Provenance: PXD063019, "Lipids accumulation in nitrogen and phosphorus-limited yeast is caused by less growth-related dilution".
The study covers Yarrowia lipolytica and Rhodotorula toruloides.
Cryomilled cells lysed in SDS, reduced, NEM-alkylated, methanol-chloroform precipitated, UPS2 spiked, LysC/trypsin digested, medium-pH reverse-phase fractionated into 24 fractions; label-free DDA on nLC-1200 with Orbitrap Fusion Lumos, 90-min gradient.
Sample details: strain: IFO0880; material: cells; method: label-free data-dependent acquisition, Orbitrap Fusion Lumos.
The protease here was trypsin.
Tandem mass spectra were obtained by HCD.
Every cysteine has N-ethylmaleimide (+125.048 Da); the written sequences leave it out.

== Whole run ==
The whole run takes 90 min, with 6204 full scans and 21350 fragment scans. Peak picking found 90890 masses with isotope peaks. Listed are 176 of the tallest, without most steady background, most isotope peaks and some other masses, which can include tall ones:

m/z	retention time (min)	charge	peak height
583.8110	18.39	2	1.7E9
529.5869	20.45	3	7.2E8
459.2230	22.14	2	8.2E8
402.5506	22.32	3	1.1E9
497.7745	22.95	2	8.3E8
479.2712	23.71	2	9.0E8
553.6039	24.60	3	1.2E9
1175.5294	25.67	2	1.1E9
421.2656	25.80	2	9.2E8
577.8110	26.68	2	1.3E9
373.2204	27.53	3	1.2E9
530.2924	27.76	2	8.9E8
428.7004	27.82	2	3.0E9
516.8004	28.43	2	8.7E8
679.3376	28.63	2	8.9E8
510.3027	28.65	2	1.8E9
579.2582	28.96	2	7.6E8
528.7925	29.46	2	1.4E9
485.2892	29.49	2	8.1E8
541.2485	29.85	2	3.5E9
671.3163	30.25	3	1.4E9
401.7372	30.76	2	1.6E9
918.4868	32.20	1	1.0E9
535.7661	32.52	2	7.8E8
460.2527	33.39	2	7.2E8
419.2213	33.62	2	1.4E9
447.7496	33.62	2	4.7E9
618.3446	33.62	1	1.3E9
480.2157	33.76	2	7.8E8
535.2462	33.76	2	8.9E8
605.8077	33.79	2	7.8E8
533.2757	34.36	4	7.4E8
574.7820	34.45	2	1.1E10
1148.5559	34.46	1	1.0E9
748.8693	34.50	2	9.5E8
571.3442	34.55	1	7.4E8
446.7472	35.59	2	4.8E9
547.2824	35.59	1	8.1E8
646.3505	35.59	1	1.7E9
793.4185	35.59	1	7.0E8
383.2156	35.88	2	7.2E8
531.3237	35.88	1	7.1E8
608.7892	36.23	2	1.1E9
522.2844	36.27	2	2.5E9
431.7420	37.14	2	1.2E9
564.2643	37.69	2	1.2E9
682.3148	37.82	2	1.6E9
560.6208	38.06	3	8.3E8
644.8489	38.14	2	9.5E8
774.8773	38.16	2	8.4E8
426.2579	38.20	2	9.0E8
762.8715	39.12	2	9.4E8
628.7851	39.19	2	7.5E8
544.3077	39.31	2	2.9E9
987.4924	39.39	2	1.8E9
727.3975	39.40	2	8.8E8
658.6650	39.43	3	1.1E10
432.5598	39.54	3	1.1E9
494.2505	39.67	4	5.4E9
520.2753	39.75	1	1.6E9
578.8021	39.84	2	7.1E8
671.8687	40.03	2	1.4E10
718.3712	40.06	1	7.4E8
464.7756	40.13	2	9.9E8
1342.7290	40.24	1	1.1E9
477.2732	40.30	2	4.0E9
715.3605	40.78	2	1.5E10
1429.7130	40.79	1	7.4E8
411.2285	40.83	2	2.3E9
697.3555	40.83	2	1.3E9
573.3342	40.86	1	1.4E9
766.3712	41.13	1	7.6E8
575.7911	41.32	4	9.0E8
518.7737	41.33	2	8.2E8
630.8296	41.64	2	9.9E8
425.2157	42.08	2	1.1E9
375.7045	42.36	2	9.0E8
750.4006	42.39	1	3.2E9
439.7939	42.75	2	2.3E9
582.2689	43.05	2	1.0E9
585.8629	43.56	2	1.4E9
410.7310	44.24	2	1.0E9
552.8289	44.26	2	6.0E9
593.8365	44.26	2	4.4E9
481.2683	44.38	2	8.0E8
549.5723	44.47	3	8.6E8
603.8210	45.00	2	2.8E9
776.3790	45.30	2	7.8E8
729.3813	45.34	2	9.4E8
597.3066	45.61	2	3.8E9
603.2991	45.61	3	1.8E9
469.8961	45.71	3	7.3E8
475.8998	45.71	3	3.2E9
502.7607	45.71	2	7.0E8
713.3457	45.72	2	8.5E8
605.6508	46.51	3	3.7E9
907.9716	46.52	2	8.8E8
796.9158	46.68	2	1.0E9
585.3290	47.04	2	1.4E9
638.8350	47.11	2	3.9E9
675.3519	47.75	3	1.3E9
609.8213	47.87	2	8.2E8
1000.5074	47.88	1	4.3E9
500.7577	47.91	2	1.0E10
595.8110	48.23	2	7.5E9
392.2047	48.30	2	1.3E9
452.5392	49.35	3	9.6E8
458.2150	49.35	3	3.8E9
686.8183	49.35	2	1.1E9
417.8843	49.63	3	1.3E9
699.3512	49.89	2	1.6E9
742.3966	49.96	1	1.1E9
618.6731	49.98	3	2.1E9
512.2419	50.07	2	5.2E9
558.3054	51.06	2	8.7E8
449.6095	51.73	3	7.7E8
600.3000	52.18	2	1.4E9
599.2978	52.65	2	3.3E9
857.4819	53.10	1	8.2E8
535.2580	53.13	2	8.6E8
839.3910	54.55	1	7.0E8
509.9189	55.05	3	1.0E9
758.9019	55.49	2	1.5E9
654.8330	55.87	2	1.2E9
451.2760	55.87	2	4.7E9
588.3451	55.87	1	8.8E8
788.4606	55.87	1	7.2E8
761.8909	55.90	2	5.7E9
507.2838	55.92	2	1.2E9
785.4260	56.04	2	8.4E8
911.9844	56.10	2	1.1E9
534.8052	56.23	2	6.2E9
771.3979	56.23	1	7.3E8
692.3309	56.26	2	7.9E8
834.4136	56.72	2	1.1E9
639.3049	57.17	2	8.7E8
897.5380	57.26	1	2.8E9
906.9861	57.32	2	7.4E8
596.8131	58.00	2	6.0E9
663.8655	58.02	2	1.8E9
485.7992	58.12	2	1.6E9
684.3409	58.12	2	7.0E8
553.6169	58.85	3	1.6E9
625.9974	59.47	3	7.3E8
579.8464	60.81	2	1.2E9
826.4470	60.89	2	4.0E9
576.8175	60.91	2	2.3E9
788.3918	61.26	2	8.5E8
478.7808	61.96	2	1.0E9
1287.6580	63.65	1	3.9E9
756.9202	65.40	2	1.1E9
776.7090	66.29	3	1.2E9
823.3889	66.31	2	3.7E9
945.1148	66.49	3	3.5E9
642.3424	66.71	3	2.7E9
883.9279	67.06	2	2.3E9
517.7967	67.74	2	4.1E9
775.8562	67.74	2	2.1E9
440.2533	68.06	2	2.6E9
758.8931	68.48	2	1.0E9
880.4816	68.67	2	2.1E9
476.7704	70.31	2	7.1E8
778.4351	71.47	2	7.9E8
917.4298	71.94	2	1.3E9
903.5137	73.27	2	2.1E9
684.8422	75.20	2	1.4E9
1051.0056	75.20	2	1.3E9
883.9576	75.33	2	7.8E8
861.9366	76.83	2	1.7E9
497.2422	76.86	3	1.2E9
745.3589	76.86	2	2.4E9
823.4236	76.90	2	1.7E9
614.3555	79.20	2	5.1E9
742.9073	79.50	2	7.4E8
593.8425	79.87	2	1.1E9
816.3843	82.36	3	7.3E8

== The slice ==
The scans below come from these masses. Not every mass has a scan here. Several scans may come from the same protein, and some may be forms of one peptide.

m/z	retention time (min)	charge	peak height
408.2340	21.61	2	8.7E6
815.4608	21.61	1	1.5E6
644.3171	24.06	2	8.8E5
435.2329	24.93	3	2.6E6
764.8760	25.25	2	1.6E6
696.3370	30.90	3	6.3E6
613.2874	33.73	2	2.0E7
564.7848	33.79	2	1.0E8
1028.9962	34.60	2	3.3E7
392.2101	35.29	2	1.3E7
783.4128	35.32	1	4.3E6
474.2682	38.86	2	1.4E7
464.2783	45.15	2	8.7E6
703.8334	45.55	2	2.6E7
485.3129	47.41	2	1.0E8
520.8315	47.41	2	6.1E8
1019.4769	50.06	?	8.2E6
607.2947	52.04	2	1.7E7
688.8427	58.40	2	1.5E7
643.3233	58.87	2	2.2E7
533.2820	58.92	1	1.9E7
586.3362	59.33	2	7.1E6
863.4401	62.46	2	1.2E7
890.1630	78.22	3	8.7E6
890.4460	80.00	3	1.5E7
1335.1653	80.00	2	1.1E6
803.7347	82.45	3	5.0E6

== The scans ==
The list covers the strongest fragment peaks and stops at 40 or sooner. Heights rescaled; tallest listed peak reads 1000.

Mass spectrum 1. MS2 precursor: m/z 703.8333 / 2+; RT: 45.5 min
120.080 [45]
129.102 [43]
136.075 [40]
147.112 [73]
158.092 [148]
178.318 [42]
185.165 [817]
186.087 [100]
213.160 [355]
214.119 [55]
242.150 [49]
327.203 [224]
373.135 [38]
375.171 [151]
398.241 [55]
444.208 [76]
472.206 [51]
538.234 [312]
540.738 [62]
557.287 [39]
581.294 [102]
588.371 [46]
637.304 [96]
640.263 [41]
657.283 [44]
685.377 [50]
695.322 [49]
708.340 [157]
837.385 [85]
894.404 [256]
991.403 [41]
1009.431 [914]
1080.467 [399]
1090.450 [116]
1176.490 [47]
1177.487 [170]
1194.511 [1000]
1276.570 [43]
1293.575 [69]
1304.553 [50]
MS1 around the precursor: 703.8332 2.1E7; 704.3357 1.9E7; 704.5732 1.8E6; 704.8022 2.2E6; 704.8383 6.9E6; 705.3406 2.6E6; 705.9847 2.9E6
Ranking:
1. LVNAN[+0.9840]GEAVYCK: firm
Assignments:
120.080 [45] ?
129.102 [43] y1-H2O
136.075 [40] immonium Y
147.112 [73] y1
158.092 [148] int(NA-CO)
178.318 [42] ?
185.165 [817] a2
186.087 [100] int(NA)
213.160 [355] b2
214.119 [55] int(VN)
242.150 [49] ?
327.203 [224] b3
373.135 [38] int(AN[+0.9840]GE)
375.171 [151] y2
398.241 [55] b4
444.208 [76] ?
472.206 [51] ?
538.234 [312] y3
540.738 [62] y9^2
557.287 [39] ?
581.294 [102] ?
588.371 [46] ?
637.304 [96] y4
640.263 [41] ?
657.283 [44] ?
685.377 [50] ?
695.322 [49] precursor-NH3^2
708.340 [157] y5
837.385 [85] y6
894.404 [256] y7
991.403 [41] ?
1009.431 [914] y8
1080.467 [399] y9
1090.450 [116] ?
1176.490 [47] ?
1177.487 [170] y10-NH3
1194.511 [1000] y10
1276.570 [43] ?
1293.575 [69] y11
1304.553 [50] ?

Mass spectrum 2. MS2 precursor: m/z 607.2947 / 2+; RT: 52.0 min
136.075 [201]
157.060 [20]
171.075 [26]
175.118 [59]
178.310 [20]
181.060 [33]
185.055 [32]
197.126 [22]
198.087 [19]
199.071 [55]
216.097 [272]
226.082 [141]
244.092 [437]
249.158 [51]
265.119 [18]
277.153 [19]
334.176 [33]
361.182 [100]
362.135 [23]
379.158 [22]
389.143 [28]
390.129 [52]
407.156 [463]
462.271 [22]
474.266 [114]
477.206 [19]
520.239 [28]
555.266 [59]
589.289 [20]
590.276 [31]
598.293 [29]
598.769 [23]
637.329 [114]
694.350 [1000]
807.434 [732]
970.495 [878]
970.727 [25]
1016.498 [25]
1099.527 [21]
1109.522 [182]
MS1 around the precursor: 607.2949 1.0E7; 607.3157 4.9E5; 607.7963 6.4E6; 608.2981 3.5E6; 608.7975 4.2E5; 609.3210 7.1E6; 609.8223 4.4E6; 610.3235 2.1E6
Ranking:
1. NEYLGYLGER: firm
Assignments:
136.075 [201] immonium Y
157.060 [20] ?
171.075 [26] ?
175.118 [59] y1
178.310 [20] ?
181.060 [33] ?
185.055 [32] ?
197.126 [22] ?
198.087 [19] ?
199.071 [55] ?
216.097 [272] a2
226.082 [141] b2-H2O
244.092 [437] b2
249.158 [51] int(YL-CO)
265.119 [18] ?
277.153 [19] int(YL)
334.176 [33] int(YLG)
361.182 [100] y3
362.135 [23] ?
379.158 [22] a3
389.143 [28] b3-H2O
390.129 [52] b3-NH3
407.156 [463] b3
462.271 [22] ?
474.266 [114] y4
477.206 [19] ?
520.239 [28] b4
555.266 [59] ?
589.289 [20] ?
590.276 [31] ?
598.293 [29] precursor-H2O^2
598.769 [23] ?
637.329 [114] y5
694.350 [1000] y6
807.434 [732] y7
970.495 [878] y8
970.727 [25] ?
1016.498 [25] ?
1099.527 [21] ?
1109.522 [182] ?

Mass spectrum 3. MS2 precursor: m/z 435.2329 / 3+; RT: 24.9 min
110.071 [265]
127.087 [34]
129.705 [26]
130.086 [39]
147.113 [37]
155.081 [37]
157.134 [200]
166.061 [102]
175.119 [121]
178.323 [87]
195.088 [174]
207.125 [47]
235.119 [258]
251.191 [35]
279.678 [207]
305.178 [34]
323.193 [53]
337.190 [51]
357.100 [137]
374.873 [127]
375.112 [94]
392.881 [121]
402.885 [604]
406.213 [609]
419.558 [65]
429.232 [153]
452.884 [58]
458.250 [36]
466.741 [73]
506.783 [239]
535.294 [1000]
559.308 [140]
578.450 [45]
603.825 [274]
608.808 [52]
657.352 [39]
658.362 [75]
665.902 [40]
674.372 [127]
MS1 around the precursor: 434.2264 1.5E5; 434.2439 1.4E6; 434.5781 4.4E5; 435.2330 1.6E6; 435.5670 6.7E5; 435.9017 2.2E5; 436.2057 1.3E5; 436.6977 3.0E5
Ranking:
1. PHGPLEDNLRR: firm
Assignments:
110.071 [265] immonium H
127.087 [34] int(GP-CO)
129.705 [26] ?
130.086 [39] ?
147.113 [37] ?
155.081 [37] int(GP)
157.134 [200] ?
166.061 [102] ?
175.119 [121] y1
178.323 [87] ?
195.088 [174] int(HG)
207.125 [47] a2
235.119 [258] b2
251.191 [35] ?
279.678 [207] y4^2
305.178 [34] ?
323.193 [53] ?
337.190 [51] y5^2
357.100 [137] ?
374.873 [127] ?
375.112 [94] ?
392.881 [121] ?
402.885 [604] y10^3
406.213 [609] ?
419.558 [65] ?
429.232 [153] precursor-H2O^3
452.884 [58] ?
458.250 [36] y7^2
466.741 [73] ?
506.783 [239] y8^2
535.294 [1000] y9^2
559.308 [140] ?
578.450 [45] ?
603.825 [274] y10^2
608.808 [52] ?
657.352 [39] ?
658.362 [75] ?
665.902 [40] ?
674.372 [127] ?

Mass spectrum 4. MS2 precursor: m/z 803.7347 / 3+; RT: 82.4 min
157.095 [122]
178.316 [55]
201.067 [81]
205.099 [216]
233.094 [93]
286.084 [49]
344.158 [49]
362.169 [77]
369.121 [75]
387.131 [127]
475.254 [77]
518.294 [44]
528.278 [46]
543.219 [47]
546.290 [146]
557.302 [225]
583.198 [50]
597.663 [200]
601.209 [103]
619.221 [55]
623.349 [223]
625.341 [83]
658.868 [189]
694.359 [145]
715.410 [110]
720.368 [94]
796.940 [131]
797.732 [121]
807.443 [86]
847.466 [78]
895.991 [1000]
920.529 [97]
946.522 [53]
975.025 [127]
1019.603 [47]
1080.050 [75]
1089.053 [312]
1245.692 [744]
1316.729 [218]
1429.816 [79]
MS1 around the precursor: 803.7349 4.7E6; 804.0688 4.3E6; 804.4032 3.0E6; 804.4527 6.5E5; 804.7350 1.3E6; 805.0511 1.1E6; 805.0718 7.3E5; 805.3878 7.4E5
Ranking:
1. TMCGTPTYLAPEVILHPDAVR: firm
Assignments:
157.095 [122] ?
178.316 [55] ?
201.067 [81] ?
205.099 [216] a2
233.094 [93] b2
286.084 [49] int(CG)
344.158 [49] int(PTY-H2O)
362.169 [77] int(PTY)
369.121 [75] int(CGT-H2O)
387.131 [127] int(CGT)
475.254 [77] int(PTYL)
518.294 [44] ?
528.278 [46] ?
543.219 [47] ?
546.290 [146] int(PTYLA)
557.302 [225] y5
583.198 [50] ?
597.663 [200] ?
601.209 [103] b5-H2O
619.221 [55] b5
623.349 [223] y11^2
625.341 [83] ?
658.868 [189] y12^2
694.359 [145] y6
715.410 [110] y13^2
720.368 [94] ?
796.940 [131] y14^2
797.732 [121] precursor-H2O^3
807.443 [86] y7
847.466 [78] y15^2
895.991 [1000] y16^2
920.529 [97] y8
946.522 [53] y17^2
975.025 [127] y18^2
1019.603 [47] y9
1080.050 [75] y19-H2O^2
1089.053 [312] y19^2
1245.692 [744] y11
1316.729 [218] y12
1429.816 [79] y13

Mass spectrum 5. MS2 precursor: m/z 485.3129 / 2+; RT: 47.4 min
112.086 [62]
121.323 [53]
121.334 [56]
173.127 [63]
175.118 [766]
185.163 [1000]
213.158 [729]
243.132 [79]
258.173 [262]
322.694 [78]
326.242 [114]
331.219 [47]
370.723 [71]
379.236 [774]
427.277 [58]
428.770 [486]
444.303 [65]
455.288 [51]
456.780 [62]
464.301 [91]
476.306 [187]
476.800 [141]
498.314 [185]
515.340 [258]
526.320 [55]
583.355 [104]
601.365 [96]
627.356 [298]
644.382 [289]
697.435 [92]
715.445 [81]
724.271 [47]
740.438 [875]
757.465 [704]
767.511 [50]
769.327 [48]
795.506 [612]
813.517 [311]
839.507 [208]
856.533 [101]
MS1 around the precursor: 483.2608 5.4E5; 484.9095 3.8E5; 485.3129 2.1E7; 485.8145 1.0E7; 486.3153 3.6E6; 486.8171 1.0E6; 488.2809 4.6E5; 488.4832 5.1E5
Ranking:
1. IVLEALRR: firm
Assignments:
112.086 [62] immonium R-NH3
121.323 [53] ?
121.334 [56] ?
173.127 [63] ?
175.118 [766] y1
185.163 [1000] a2
213.158 [729] b2
243.132 [79] int(LE)
258.173 [262] y4^2
322.694 [78] y5^2
326.242 [114] b3
331.219 [47] y2
370.723 [71] y6-NH3^2
379.236 [774] y6^2
427.277 [58] y3-NH3
428.770 [486] y7^2
444.303 [65] y3
455.288 [51] b4
456.780 [62] ?
464.301 [91] ?
476.306 [187] precursor-H2O^2
476.800 [141] precursor-NH3^2
498.314 [185] y4-NH3
515.340 [258] y4
526.320 [55] b5
583.355 [104] ?
601.365 [96] ?
627.356 [298] y5-NH3
644.382 [289] y5
697.435 [92] ?
715.445 [81] ?
724.271 [47] ?
740.438 [875] y6-NH3
757.465 [704] y6
767.511 [50] a7
769.327 [48] ?
795.506 [612] b7
813.517 [311] ?
839.507 [208] y7-NH3
856.533 [101] y7

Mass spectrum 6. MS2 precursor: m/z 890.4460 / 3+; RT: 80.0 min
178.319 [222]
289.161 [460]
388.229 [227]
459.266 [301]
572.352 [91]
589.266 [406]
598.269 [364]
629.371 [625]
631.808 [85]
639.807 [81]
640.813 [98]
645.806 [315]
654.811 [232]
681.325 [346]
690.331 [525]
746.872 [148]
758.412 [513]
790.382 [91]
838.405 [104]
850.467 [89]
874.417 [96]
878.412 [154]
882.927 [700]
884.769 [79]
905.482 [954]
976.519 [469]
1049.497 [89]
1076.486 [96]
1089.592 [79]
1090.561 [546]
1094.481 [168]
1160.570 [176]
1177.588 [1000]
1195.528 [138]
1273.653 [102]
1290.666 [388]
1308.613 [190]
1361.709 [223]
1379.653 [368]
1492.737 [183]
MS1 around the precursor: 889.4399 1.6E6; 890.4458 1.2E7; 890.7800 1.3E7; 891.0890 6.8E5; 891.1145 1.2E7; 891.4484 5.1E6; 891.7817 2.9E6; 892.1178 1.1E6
Ranking:
1. TGANGPGHSVSETLALSNAFEGLAVGGR: firm
Assignments:
178.319 [222] ?
289.161 [460] y3
388.229 [227] y4
459.266 [301] y5
572.352 [91] y6
589.266 [406] b13-H2O^2
598.269 [364] b13^2
629.371 [625] y7
631.808 [85] ?
639.807 [81] ?
640.813 [98] ?
645.806 [315] b14-H2O^2
654.811 [232] b14^2
681.325 [346] b15-H2O^2
690.331 [525] b15^2
746.872 [148] b16^2
758.412 [513] y8
790.382 [91] b17^2
838.405 [104] b18-H2O^2
850.467 [89] ?
874.417 [96] b19-NH3^2
878.412 [154] b10
882.927 [700] b19^2
884.769 [79] precursor-NH3^3
905.482 [954] y9
976.519 [469] y10
1049.497 [89] b22^2
1076.486 [96] ?
1089.592 [79] ?
1090.561 [546] y11
1094.481 [168] b12
1160.570 [176] y12-NH3
1177.588 [1000] y12
1195.528 [138] b13
1273.653 [102] y13-NH3
1290.666 [388] y13
1308.613 [190] b14
1361.709 [223] y14
1379.653 [368] b15
1492.737 [183] b16

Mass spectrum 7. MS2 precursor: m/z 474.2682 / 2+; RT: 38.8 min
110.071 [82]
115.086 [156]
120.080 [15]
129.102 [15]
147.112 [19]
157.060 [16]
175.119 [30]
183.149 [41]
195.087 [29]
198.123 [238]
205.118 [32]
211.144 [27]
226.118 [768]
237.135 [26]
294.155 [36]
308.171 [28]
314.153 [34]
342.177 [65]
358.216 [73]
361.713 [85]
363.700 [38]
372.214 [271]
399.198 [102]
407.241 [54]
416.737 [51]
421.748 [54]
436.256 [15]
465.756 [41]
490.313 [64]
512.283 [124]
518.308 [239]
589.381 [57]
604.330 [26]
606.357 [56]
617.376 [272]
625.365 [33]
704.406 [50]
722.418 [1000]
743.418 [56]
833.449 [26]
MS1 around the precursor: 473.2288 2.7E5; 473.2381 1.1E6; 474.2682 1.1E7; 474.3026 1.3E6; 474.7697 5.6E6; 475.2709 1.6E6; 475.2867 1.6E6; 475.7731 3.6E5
Ranking: unidentified

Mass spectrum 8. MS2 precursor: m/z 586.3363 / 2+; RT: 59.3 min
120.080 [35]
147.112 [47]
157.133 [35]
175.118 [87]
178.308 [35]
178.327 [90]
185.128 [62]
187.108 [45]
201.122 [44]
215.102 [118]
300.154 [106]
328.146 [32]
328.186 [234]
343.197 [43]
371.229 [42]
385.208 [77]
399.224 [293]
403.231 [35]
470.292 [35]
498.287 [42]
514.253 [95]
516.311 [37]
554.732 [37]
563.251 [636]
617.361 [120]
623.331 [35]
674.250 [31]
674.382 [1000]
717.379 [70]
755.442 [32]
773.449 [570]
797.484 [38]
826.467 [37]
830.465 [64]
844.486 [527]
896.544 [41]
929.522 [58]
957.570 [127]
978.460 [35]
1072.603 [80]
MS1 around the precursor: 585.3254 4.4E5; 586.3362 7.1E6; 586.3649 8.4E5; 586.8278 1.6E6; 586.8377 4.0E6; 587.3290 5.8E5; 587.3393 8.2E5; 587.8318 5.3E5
Ranking:
1. VDIAVGTIVER: firm
Assignments:
120.080 [35] ?
147.112 [47] ?
157.133 [35] int(IA-CO)
175.118 [87] y1
178.308 [35] ?
178.327 [90] ?
185.128 [62] int(IA)
187.108 [45] a2
201.122 [44] ?
215.102 [118] b2
300.154 [106] int(DIA)
328.146 [32] ?
328.186 [234] b3
343.197 [43] ?
371.229 [42] a4
385.208 [77] ?
399.224 [293] b4
403.231 [35] y3
470.292 [35] ?
498.287 [42] b5
514.253 [95] ?
516.311 [37] y4
554.732 [37] ?
563.251 [636] ?
617.361 [120] y5
623.331 [35] ?
674.250 [31] ?
674.382 [1000] y6
717.379 [70] ?
755.442 [32] y7-H2O
773.449 [570] y7
797.484 [38] ?
826.467 [37] ?
830.465 [64] ?
844.486 [527] y8
896.544 [41] ?
929.522 [58] ?
957.570 [127] y9
978.460 [35] ?
1072.603 [80] y10
Looks chimeric with: SGVVLAALADEK [z=2] - y1 at 147.112 | b4 at 343.197 | y7 at 717.379 | y8 at 830.465 | y9 at 929.522

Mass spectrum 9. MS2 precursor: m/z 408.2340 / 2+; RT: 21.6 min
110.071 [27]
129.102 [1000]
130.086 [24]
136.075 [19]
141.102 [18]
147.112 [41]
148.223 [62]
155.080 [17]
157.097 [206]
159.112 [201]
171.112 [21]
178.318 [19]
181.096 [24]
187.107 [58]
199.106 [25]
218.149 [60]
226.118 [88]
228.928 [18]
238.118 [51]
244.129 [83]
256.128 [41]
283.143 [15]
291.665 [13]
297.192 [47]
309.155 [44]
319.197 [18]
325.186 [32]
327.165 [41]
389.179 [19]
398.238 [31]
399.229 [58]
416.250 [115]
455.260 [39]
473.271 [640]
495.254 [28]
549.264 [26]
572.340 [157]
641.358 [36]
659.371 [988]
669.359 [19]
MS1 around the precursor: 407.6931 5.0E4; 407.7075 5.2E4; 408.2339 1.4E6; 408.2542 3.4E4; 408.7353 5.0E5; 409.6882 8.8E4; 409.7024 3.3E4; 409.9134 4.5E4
Ranking:
1. GVSVGPTAK: firm
Assignments:
110.071 [27] ?
129.102 [1000] a2
130.086 [24] y1-NH3
136.075 [19] ?
141.102 [18] ?
147.112 [41] y1
148.223 [62] ?
155.080 [17] int(GP)
157.097 [206] b2
159.112 [201] int(VS-CO)
171.112 [21] int(PT-CO)
178.318 [19] ?
181.096 [24] int(PT-H2O)
187.107 [58] int(VS)
199.106 [25] int(PT)
218.149 [60] y2
226.118 [88] b3-H2O
228.928 [18] ?
238.118 [51] int(GPT-H2O)
244.129 [83] b3
256.128 [41] int(GPT)
283.143 [15] ?
291.665 [13] ?
297.192 [47] ?
309.155 [44] ?
319.197 [18] y3
325.186 [32] b4-H2O
327.165 [41] int(GPTA)
389.179 [19] ?
398.238 [31] y4-H2O
399.229 [58] precursor-H2O^2
416.250 [115] y4
455.260 [39] y5-H2O
473.271 [640] y5
495.254 [28] ?
549.264 [26] ?
572.340 [157] y6
641.358 [36] y7-H2O
659.371 [988] y7
669.359 [19] b8

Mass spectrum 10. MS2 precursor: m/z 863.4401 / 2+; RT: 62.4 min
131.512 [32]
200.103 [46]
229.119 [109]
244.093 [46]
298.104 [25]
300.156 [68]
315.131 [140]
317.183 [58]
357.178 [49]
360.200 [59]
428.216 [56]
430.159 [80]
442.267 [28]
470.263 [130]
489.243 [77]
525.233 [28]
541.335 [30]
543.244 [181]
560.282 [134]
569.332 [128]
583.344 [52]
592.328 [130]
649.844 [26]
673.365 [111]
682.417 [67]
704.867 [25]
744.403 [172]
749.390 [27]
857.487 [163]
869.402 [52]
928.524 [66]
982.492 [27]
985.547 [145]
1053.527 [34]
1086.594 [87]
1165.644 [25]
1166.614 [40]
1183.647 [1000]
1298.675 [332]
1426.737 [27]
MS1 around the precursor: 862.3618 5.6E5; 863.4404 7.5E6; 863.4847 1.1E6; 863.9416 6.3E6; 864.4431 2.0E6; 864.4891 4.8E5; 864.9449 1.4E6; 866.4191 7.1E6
Ranking:
1. IDAQDPTGALALAEANR: firm
Assignments:
131.512 [32] ?
200.103 [46] int(AQ)
229.119 [109] b2
244.093 [46] int(QD)
298.104 [25] ?
300.156 [68] b3
315.131 [140] int(DAQ)
317.183 [58] ?
357.178 [49] ?
360.200 [59] y3
428.216 [56] b4
430.159 [80] int(DAQD)
442.267 [28] ?
470.263 [130] ?
489.243 [77] y4
525.233 [28] b5-H2O
541.335 [30] ?
543.244 [181] b5
560.282 [134] y5
569.332 [128] ?
583.344 [52] ?
592.328 [130] y12^2
649.844 [26] y13^2
673.365 [111] y6
682.417 [67] ?
704.867 [25] y14-H2O^2
744.403 [172] y7
749.390 [27] y15^2
857.487 [163] y8
869.402 [52] b9
928.524 [66] y9
982.492 [27] b10
985.547 [145] y10
1053.527 [34] b11
1086.594 [87] y11
1165.644 [25] y12-H2O
1166.614 [40] b12
1183.647 [1000] y12
1298.675 [332] y13
1426.737 [27] y14

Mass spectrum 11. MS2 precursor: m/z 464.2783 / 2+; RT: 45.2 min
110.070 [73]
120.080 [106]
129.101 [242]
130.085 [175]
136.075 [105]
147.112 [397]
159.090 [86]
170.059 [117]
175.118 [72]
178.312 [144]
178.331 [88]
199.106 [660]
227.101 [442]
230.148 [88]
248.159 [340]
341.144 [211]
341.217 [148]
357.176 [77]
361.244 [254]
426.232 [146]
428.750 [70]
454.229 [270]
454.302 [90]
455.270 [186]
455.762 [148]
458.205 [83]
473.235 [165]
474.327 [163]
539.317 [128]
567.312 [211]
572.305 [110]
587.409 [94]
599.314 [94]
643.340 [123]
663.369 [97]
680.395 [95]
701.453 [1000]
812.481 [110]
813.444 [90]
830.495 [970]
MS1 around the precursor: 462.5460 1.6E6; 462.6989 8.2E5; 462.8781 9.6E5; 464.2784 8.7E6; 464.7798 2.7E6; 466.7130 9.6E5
Ranking:
1. PENLLLTK: firm
Assignments:
110.070 [73] ?
120.080 [106] ?
129.101 [242] y1-H2O
130.085 [175] y1-NH3
136.075 [105] ?
147.112 [397] y1
159.090 [86] ?
170.059 [117] ?
175.118 [72] ?
178.312 [144] ?
178.331 [88] ?
199.106 [660] a2
227.101 [442] b2
230.148 [88] y2-H2O
248.159 [340] y2
341.144 [211] b3
341.217 [148] int(NLL)
357.176 [77] int(ENL)
361.244 [254] y3
426.232 [146] a4
428.750 [70] ?
454.229 [270] b4
454.302 [90] int(NLLL)
455.270 [186] precursor-H2O^2
455.762 [148] precursor-NH3^2
458.205 [83] ?
473.235 [165] ?
474.327 [163] y4
539.317 [128] a5
567.312 [211] b5
572.305 [110] ?
587.409 [94] y5
599.314 [94] ?
643.340 [123] ?
663.369 [97] b6-NH3
680.395 [95] b6
701.453 [1000] y6
812.481 [110] y7-H2O
813.444 [90] ?
830.495 [970] y7

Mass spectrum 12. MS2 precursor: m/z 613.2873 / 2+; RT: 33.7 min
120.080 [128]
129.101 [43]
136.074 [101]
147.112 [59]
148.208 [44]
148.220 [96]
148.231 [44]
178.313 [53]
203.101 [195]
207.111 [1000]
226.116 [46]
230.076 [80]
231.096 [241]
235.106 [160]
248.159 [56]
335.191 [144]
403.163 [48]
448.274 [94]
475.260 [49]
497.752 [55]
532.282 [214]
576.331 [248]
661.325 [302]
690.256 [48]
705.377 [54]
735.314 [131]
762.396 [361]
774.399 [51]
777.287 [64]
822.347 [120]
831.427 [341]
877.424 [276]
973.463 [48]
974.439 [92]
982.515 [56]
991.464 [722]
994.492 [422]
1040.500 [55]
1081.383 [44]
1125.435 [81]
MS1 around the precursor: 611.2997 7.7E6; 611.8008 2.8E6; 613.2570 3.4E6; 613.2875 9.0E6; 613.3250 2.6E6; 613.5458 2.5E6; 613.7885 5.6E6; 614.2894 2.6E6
Ranking:
1. SFNDGEGALSTK: firm
Assignments:
120.080 [128] immonium F
129.101 [43] y1-H2O
136.074 [101] ?
147.112 [59] y1
148.208 [44] ?
148.220 [96] ?
148.231 [44] ?
178.313 [53] ?
203.101 [195] ?
207.111 [1000] a2
226.116 [46] ?
230.076 [80] int(ND)
231.096 [241] ?
235.106 [160] b2
248.159 [56] y2
335.191 [144] y3
403.163 [48] ?
448.274 [94] y4
475.260 [49] ?
497.752 [55] ?
532.282 [214] ?
576.331 [248] y6
661.325 [302] ?
690.256 [48] ?
705.377 [54] y7
735.314 [131] ?
762.396 [361] y8
774.399 [51] ?
777.287 [64] ?
822.347 [120] ?
831.427 [341] ?
877.424 [276] y9
973.463 [48] y10-H2O
974.439 [92] y10-NH3
982.515 [56] ?
991.464 [722] y10
994.492 [422] ?
1040.500 [55] ?
1081.383 [44] ?
1125.435 [81] ?
Looks chimeric with: TEYGLEGGSGVR [z=2] - b2 at 231.096 | y5 at 475.260 | y6 at 532.282 | y7 at 661.325 | y9 at 831.427 | y10 at 994.492

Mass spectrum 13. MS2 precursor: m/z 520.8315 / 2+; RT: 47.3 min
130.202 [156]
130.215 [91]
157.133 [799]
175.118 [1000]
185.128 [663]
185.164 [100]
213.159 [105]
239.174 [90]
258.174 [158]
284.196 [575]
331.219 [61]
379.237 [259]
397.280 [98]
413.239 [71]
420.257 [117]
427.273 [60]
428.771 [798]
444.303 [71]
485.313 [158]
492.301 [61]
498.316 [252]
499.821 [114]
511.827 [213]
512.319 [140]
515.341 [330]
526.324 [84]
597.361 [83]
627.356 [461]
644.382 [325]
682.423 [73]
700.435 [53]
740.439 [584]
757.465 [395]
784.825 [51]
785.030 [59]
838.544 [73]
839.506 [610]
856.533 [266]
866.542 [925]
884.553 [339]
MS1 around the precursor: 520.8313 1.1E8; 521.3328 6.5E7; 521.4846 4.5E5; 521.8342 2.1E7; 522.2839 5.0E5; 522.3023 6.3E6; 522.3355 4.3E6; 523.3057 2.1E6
Relative to scan 5, the neutral mass is about 71.04 Da heavier. The two peak together, so the shorter may have broken off the longer in the ion source. Recurring here: scan 5's y3, y4, y4^2, y5, y6, y6^2, y7 and y7^2. Moved by the same mass: that scan's b2 to 284.196 (b3 here), b3 to 397.280 (b4 here), b4 to 526.324 (b5 here), b5 to 597.361 (b6 here), b7 to 866.542 (b8 here).
Ranking:
1. AIVLEALRR: firm
Assignments:
130.202 [156] ?
130.215 [91] ?
157.133 [799] a2
175.118 [1000] y1
185.128 [663] b2
185.164 [100] int(IV-CO)
213.159 [105] int(IV)
239.174 [90] ?
258.174 [158] y4^2
284.196 [575] b3
331.219 [61] y2
379.237 [259] y6^2
397.280 [98] b4
413.239 [71] int(VLEA)
420.257 [117] y7-NH3^2
427.273 [60] y3-NH3
428.771 [798] y7^2
444.303 [71] y3
485.313 [158] y8^2
492.301 [61] ?
498.316 [252] y4-NH3
499.821 [114] ?
511.827 [213] precursor-H2O^2
512.319 [140] precursor-NH3^2
515.341 [330] y4
526.324 [84] b5
597.361 [83] b6
627.356 [461] y5-NH3
644.382 [325] y5
682.423 [73] ?
700.435 [53] ?
740.439 [584] y6-NH3
757.465 [395] y6
784.825 [51] ?
785.030 [59] ?
838.544 [73] a8
839.506 [610] y7-NH3
856.533 [266] y7
866.542 [925] b8
884.553 [339] ?

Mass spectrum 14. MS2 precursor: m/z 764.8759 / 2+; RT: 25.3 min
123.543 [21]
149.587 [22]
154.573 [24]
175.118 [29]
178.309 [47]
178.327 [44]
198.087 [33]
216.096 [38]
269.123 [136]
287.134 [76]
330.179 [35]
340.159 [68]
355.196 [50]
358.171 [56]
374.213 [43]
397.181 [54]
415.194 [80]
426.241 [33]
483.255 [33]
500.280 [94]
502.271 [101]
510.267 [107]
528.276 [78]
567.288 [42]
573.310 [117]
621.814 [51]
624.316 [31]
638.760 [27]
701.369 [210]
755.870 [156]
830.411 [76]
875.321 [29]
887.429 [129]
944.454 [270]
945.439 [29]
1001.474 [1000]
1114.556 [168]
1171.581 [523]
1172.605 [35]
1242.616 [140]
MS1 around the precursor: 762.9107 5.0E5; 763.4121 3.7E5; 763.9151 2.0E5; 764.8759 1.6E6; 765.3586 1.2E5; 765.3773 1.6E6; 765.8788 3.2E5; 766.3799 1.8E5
Ranking:
1. AGSAAGLGGGEGAAGAAQR: firm
Assignments:
123.543 [21] ?
149.587 [22] ?
154.573 [24] ?
175.118 [29] y1
178.309 [47] ?
178.327 [44] ?
198.087 [33] b3-H2O
216.096 [38] b3
269.123 [136] b4-H2O
287.134 [76] b4
330.179 [35] a5
340.159 [68] b5-H2O
355.196 [50] ?
358.171 [56] b5
374.213 [43] y3
397.181 [54] b6-H2O
415.194 [80] b6
426.241 [33] ?
483.255 [33] ?
500.280 [94] a7
502.271 [101] y5
510.267 [107] b7-H2O
528.276 [78] b7
567.288 [42] b8-H2O
573.310 [117] y6
621.814 [51] y15^2
624.316 [31] b9-H2O
638.760 [27] ?
701.369 [210] y8
755.870 [156] precursor-H2O^2
830.411 [76] y9
875.321 [29] ?
887.429 [129] y10
944.454 [270] y11
945.439 [29] ?
1001.474 [1000] y12
1114.556 [168] y13
1171.581 [523] y14
1172.605 [35] ?
1242.616 [140] y15

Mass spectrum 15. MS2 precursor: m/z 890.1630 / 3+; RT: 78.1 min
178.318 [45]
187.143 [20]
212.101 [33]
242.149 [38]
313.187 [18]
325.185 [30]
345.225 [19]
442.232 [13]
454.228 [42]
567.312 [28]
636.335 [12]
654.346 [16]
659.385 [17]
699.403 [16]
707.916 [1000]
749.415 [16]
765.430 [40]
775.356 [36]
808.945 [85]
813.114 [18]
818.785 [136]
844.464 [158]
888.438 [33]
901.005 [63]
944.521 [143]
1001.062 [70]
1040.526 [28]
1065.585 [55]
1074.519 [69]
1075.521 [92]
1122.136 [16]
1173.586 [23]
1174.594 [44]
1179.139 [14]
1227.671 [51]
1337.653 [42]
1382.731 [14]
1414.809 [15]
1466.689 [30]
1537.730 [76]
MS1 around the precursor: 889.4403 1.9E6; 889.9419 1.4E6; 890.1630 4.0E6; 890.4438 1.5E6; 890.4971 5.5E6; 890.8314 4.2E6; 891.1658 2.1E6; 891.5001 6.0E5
Ranking:
1. TLPNLELSLASDPPPAAVQAARPLAR: good
Assignments:
178.318 [45] ?
187.143 [20] a2
212.101 [33] int(PN)
242.149 [38] int(AAV)
313.187 [18] ?
325.185 [30] int(LPN)
345.225 [19] ?
442.232 [13] ?
454.228 [42] int(PNLE)
567.312 [28] int(PNLEL)
636.335 [12] ?
654.346 [16] int(PNLELS)
659.385 [17] y13^2
699.403 [16] y14-NH3^2
707.916 [1000] y14^2
749.415 [16] ?
765.430 [40] y15^2
775.356 [36] ?
808.945 [85] y16^2
813.114 [18] ?
818.785 [136] y24^3
844.464 [158] y17^2
888.438 [33] ?
901.005 [63] y18^2
944.521 [143] y19^2
1001.062 [70] y20^2
1040.526 [28] ?
1065.585 [55] y21^2
1074.519 [69] ?
1075.521 [92] ?
1122.136 [16] y22^2
1173.586 [23] ?
1174.594 [44] ?
1179.139 [14] y23^2
1227.671 [51] y24^2
1337.653 [42] ?
1382.731 [14] ?
1414.809 [15] ?
1466.689 [30] ?
1537.730 [76] ?

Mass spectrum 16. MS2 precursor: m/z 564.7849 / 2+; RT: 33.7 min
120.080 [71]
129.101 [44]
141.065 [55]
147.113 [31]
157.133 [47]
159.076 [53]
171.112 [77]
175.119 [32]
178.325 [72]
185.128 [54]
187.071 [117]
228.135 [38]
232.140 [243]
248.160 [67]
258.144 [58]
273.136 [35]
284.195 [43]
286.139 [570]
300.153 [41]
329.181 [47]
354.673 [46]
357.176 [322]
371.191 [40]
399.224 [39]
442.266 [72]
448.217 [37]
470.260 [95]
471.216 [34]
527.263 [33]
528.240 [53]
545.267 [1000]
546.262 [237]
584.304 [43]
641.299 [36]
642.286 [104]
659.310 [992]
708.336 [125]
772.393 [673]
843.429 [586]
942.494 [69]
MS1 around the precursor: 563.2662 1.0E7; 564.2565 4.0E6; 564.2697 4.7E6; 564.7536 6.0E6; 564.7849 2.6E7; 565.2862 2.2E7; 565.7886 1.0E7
Ranking:
1. ADVALNPTDGR: firm
Assignments:
120.080 [71] ?
129.101 [44] ?
141.065 [55] ?
147.113 [31] ?
157.133 [47] int(AL-CO)
159.076 [53] a2
171.112 [77] int(VA)
175.119 [32] y1
178.325 [72] ?
185.128 [54] int(AL)
187.071 [117] b2
228.135 [38] int(LN)
232.140 [243] y2
248.160 [67] ?
258.144 [58] a3
273.136 [35] y5^2
284.195 [43] int(VAL)
286.139 [570] b3
300.153 [41] ?
329.181 [47] a4
354.673 [46] ?
357.176 [322] b4
371.191 [40] ?
399.224 [39] int(DVAL)
442.266 [72] a5
448.217 [37] y4
470.260 [95] b5
471.216 [34] ?
527.263 [33] ?
528.240 [53] y5-NH3
545.267 [1000] y5
546.262 [237] ?
584.304 [43] b6
641.299 [36] y6-H2O
642.286 [104] y6-NH3
659.310 [992] y6
708.336 [125] ?
772.393 [673] y7
843.429 [586] y8
942.494 [69] y9

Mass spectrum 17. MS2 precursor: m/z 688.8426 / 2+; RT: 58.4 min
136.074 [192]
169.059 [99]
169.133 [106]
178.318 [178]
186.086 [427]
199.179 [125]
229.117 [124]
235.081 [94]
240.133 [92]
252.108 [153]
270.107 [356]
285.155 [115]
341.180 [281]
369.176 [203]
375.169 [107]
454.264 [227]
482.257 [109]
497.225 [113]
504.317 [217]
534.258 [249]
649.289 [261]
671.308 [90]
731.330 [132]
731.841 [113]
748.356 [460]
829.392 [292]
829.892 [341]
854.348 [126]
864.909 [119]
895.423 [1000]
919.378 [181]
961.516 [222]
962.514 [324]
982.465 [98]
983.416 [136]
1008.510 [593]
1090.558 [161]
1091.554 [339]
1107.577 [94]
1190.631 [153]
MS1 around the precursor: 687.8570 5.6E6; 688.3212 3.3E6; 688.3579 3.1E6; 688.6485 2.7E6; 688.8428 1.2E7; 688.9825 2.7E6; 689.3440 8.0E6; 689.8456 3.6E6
Ranking:
1. GPDVLFVDSAGSGR: good
Assignments:
136.074 [192] ?
169.059 [99] ?
169.133 [106] ?
178.318 [178] ?
186.086 [427] ?
199.179 [125] ?
229.117 [124] ?
235.081 [94] ?
240.133 [92] ?
252.108 [153] ?
270.107 [356] b3
285.155 [115] ?
341.180 [281] a4
369.176 [203] b4
375.169 [107] ?
454.264 [227] a5
482.257 [109] b5
497.225 [113] ?
504.317 [217] ?
534.258 [249] y6
649.289 [261] y7
671.308 [90] ?
731.330 [132] y8-NH3
731.841 [113] ?
748.356 [460] y8
829.392 [292] ?
829.892 [341] ?
854.348 [126] ?
864.909 [119] ?
895.423 [1000] y9
919.378 [181] ?
961.516 [222] ?
962.514 [324] ?
982.465 [98] ?
983.416 [136] ?
1008.510 [593] y10
1090.558 [161] y11-NH3
1091.554 [339] ?
1107.577 [94] y11
1190.631 [153] ?

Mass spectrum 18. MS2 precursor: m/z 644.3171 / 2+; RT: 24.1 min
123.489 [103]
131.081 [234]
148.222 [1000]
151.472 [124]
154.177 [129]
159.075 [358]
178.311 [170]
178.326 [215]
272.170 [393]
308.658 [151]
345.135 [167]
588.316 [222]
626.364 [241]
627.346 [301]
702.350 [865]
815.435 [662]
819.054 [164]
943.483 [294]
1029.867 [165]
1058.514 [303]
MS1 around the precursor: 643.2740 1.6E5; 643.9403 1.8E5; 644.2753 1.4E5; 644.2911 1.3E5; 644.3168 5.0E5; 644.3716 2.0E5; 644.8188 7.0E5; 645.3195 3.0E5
Ranking:
1. SAADQINQSTPR: firm
Assignments:
123.489 [103] ?
131.081 [234] a2
148.222 [1000] ?
151.472 [124] ?
154.177 [129] ?
159.075 [358] b2
178.311 [170] ?
178.326 [215] ?
272.170 [393] y2
308.658 [151] ?
345.135 [167] b4
588.316 [222] y5
626.364 [241] ?
627.346 [301] ?
702.350 [865] y6
815.435 [662] y7
819.054 [164] ?
943.483 [294] y8
1029.867 [165] ?
1058.514 [303] y9

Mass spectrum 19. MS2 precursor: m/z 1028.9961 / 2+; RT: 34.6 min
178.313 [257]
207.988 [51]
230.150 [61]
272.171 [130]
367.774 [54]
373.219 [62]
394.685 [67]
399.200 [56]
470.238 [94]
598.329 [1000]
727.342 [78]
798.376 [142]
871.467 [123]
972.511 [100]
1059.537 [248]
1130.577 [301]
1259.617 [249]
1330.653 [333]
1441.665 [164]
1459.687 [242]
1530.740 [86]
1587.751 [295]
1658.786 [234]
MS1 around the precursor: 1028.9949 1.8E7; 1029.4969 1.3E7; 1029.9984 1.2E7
Ranking:
1. GAAAQAGAEAEASTSSVPQTPR: tentative
2. AAAGQAGAEAEASTSSVPQTPR: tentative
Assignments, assuming the first:
178.313 [257] ?
207.988 [51] ?
230.150 [61] ?
272.171 [130] y2
367.774 [54] ?
373.219 [62] y3
394.685 [67] ?
399.200 [56] b5
470.238 [94] b6
598.329 [1000] y5
727.342 [78] b9
798.376 [142] b10
871.467 [123] y8
972.511 [100] y9
1059.537 [248] y10
1130.577 [301] y11
1259.617 [249] y12
1330.653 [333] y13
1441.665 [164] b17-H2O
1459.687 [242] b17
1530.740 [86] y15
1587.751 [295] y16
1658.786 [234] y17

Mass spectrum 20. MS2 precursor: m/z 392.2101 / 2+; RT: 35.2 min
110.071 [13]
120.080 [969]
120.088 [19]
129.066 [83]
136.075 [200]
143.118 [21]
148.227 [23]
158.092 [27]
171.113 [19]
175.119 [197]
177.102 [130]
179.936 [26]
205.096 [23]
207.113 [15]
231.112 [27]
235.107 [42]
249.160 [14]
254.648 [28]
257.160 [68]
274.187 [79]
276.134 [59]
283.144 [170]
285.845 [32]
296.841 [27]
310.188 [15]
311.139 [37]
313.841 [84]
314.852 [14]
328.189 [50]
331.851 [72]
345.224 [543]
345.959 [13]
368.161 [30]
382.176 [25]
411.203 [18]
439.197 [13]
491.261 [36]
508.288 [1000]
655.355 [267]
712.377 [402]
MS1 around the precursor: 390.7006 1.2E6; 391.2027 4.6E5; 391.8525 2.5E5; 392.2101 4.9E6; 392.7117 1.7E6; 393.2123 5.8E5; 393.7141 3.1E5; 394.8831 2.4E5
Ranking:
1. AGFYAVR: firm
Assignments:
110.071 [13] ?
120.080 [969] immonium F
120.088 [19] ?
129.066 [83] b2
136.075 [200] immonium Y
143.118 [21] int(AV-CO)
148.227 [23] ?
158.092 [27] y1-NH3
171.113 [19] int(AV)
175.119 [197] y1
177.102 [130] int(GF-CO)
179.936 [26] ?
205.096 [23] int(GF)
207.113 [15] int(YA-CO)
231.112 [27] ?
235.107 [42] int(YA)
249.160 [14] ?
254.648 [28] y4^2
257.160 [68] y2-NH3
274.187 [79] y2
276.134 [59] b3
283.144 [170] int(FY-CO)
285.845 [32] ?
296.841 [27] ?
310.188 [15] ?
311.139 [37] int(FY)
313.841 [84] ?
314.852 [14] ?
328.189 [50] ?
331.851 [72] ?
345.224 [543] y3
345.959 [13] ?
368.161 [30] int(GFY)
382.176 [25] int(FYA)
411.203 [18] a4
439.197 [13] b4
491.261 [36] y4-NH3
508.288 [1000] y4
655.355 [267] y5
712.377 [402] y6

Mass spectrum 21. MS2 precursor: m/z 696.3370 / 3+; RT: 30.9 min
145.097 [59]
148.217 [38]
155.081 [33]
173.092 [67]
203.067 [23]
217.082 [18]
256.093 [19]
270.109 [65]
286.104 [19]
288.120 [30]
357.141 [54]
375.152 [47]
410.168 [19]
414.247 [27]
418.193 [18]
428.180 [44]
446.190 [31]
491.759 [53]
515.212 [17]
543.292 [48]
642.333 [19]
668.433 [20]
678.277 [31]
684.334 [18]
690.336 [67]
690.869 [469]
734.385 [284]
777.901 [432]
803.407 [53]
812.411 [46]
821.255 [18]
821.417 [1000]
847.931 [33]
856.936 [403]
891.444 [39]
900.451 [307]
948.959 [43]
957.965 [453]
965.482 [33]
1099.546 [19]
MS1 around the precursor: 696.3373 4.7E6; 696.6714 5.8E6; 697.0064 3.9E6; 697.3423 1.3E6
Ranking:
1. ATDSASSSPSLTPARDEAAPR: firm
Assignments:
145.097 [59] a2
148.217 [38] ?
155.081 [33] b2-H2O
173.092 [67] b2
203.067 [23] int(DS)
217.082 [18] int(TD)
256.093 [19] ?
270.109 [65] b3-H2O
286.104 [19] ?
288.120 [30] b3
357.141 [54] b4-H2O
375.152 [47] b4
410.168 [19] ?
414.247 [27] y4
418.193 [18] a5
428.180 [44] b5-H2O
446.190 [31] b5
491.759 [53] y9^2
515.212 [17] b6-H2O
543.292 [48] y5
642.333 [19] ?
668.433 [20] ?
678.277 [31] ?
684.334 [18] ?
690.336 [67] precursor-H2O^3
690.869 [469] y13^2
734.385 [284] y14^2
777.901 [432] y15^2
803.407 [53] ?
812.411 [46] y16-H2O^2
821.255 [18] ?
821.417 [1000] y16^2
847.931 [33] y17-H2O^2
856.936 [403] y17^2
891.444 [39] y18-H2O^2
900.451 [307] y18^2
948.959 [43] y19-H2O^2
957.965 [453] y19^2
965.482 [33] y9-NH3
1099.546 [19] ?

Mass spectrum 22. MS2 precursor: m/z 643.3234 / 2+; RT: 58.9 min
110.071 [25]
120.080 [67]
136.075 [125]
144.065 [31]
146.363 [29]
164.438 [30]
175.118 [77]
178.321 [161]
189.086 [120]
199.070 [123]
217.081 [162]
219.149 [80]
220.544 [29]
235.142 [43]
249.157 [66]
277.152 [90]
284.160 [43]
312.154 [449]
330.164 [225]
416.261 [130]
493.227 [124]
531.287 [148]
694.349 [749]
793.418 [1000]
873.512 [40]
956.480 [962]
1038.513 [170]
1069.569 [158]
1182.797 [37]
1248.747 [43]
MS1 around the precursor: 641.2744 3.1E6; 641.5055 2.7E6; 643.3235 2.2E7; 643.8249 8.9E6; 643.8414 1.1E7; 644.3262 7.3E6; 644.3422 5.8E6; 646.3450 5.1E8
Ranking:
1. DTLYVYDLQR: firm
Assignments:
110.071 [25] ?
120.080 [67] ?
136.075 [125] immonium Y
144.065 [31] ?
146.363 [29] ?
164.438 [30] ?
175.118 [77] y1
178.321 [161] ?
189.086 [120] a2
199.070 [123] b2-H2O
217.081 [162] b2
219.149 [80] ?
220.544 [29] ?
235.142 [43] ?
249.157 [66] int(LY-CO)
277.152 [90] int(LY)
284.160 [43] ?
312.154 [449] b3-H2O
330.164 [225] b3
416.261 [130] y3
493.227 [124] b4
531.287 [148] y4
694.349 [749] y5
793.418 [1000] y6
873.512 [40] ?
956.480 [962] y7
1038.513 [170] ?
1069.569 [158] y8
1182.797 [37] ?
1248.747 [43] ?

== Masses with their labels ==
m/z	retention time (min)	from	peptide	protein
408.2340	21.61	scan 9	GVSVGPTAK	BY PROTMAP: gi|342319977|gb|EGU11922.1| putative Telomere maintenance protein [Rhodotorula glutinis ATCC 204091] (A0A0K3CJQ7)
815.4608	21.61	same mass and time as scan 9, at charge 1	GVSVGPTAK	BY PROTMAP: gi|342319977|gb|EGU11922.1| putative Telomere maintenance protein [Rhodotorula glutinis ATCC 204091] (A0A0K3CJQ7)
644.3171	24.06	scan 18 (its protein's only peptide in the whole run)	SAADQINQSTPR	Intradiol ring-cleavage dioxygenase (A0A2T0AFV7) (rests on one peptide)
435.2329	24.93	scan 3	PHGPLEDNLRR	Uncharacterized protein (A0A0K3C9G5)
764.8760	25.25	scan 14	AGSAAGLGGGEGAAGAAQR	BY PROTMAP: gi|342319977|gb|EGU11922.1| putative Telomere maintenance protein [Rhodotorula glutinis ATCC 204091] (A0A0K3CJQ7)
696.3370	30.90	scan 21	ATDSASSSPSLTPARDEAAPR	BY PROTMAP: gi|342320560|gb|EGU12500.1| Proteophosphoglycan ppg4 [Rhodotorula glutinis ATCC 204091] (A0A0K3CGV6)
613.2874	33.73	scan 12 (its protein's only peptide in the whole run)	SFNDGEGALSTK	Cell cycle checkpoint control protein RAD9A (A0A511KBA5) (rests on one peptide)
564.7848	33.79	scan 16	ADVALNPTDGR	BY PROTMAP: gi|342319977|gb|EGU11922.1| putative Telomere maintenance protein [Rhodotorula glutinis ATCC 204091] (A0A0K3CJQ7)
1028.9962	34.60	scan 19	GAAAQAGAEAEASTSSVPQTPR (only a guess)	-
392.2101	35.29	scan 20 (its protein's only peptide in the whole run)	AGFYAVR	Ribonuclease H (A0A2T0A7G3) (rests on one peptide)
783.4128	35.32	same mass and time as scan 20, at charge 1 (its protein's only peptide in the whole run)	AGFYAVR	Ribonuclease H (A0A2T0A7G3) (rests on one peptide)
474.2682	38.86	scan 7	not assigned	-
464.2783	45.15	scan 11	PENLLLTK	Protein kinase-like domain-containing protein (A0A2T0AAX0)
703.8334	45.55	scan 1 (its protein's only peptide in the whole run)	LVNAN[+0.9840]GEAVYCK	CAT of Bos taurus, a contaminant (rests on one peptide)
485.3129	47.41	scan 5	IVLEALRR	Uncharacterized protein (A0A0K3C9G5)
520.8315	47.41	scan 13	AIVLEALRR	Uncharacterized protein (A0A0K3C9G5)
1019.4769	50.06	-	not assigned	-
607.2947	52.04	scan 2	NEYLGYLGER	BY PROTMAP: gi|647396024|emb|CDR38046.1| RHTO0S03e02322g1_1 [Rhodosporidium toruloides] (A0A0K3CIV1)
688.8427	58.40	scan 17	GPDVLFVDSAGSGR	BY PROTMAP: gi|647396024|emb|CDR38046.1| RHTO0S03e02322g1_1 [Rhodosporidium toruloides] (A0A0K3CIV1)
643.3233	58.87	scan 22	DTLYVYDLQR	BY PROTMAP: gi|647396024|emb|CDR38046.1| RHTO0S03e02322g1_1 [Rhodosporidium toruloides] (A0A0K3CIV1)
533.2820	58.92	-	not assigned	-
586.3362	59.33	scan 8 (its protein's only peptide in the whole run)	VDIAVGTIVER	CN hydrolase domain-containing protein (A0A0K3CG80) (rests on one peptide)
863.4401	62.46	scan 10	IDAQDPTGALALAEANR	BY PROTMAP: gi|342319977|gb|EGU11922.1| putative Telomere maintenance protein [Rhodotorula glutinis ATCC 204091] (A0A0K3CJQ7)
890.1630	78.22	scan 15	TLPNLELSLASDPPPAAVQAARPLAR	BY PROTMAP: gi|342320560|gb|EGU12500.1| Proteophosphoglycan ppg4 [Rhodotorula glutinis ATCC 204091] (A0A0K3CGV6)
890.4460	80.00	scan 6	TGANGPGHSVSETLALSNAFEGLAVGGR	BY PROTMAP: gi|342319977|gb|EGU11922.1| putative Telomere maintenance protein [Rhodotorula glutinis ATCC 204091] (A0A0K3CJQ7)
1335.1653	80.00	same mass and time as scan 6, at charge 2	TGANGPGHSVSETLALSNAFEGLAVGGR	BY PROTMAP: gi|342319977|gb|EGU11922.1| putative Telomere maintenance protein [Rhodotorula glutinis ATCC 204091] (A0A0K3CJQ7)
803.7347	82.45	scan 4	TMCGTPTYLAPEVILHPDAVR	Protein kinase-like domain-containing protein (A0A2T0AAX0)

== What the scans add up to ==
- Scans 2, 17 and 22: 3 peptides of BY PROTMAP: gi|647396024|emb|CDR38046.1| RHTO0S03e02322g1_1 [Rhodosporidium toruloides] (FGENESH: predicted gene_8.126, A0A0K3CIV1). These scans cover residues 98-107, 800-813 and 1156-1165 of its 1205 residues.
- Scans 3, 5 and 13: 3 peptides of Uncharacterized protein (FGENESH: predicted gene_2.205, A0A0K3C9G5). These scans cover residues 149-157 and 203-213 of its 219 residues.
- Scans 4 and 11: 2 peptides of Protein kinase-like domain-containing protein (AAT19DRAFT_14180, A0A2T0AAX0). These scans cover residues 346-353 and 378-398 of its 798 residues.
- Scans 6, 9, 10, 14 and 16: 5 peptides of BY PROTMAP: gi|342319977|gb|EGU11922.1| putative Telomere maintenance protein [Rhodotorula glutinis ATCC 204091] (FGENESH: predicted gene_9.99, A0A0K3CJQ7). These scans cover residues 89-99, 135-151, 886-913 and 971-998 of its 1050 residues.
- Scans 15 and 21: 2 peptides of BY PROTMAP: gi|342320560|gb|EGU12500.1| Proteophosphoglycan ppg4 [Rhodotorula glutinis ATCC 204091] (FGENESH: predicted gene_7.58, A0A0K3CGV6). These scans cover residues 356-381 and 528-548 of its 1448 residues.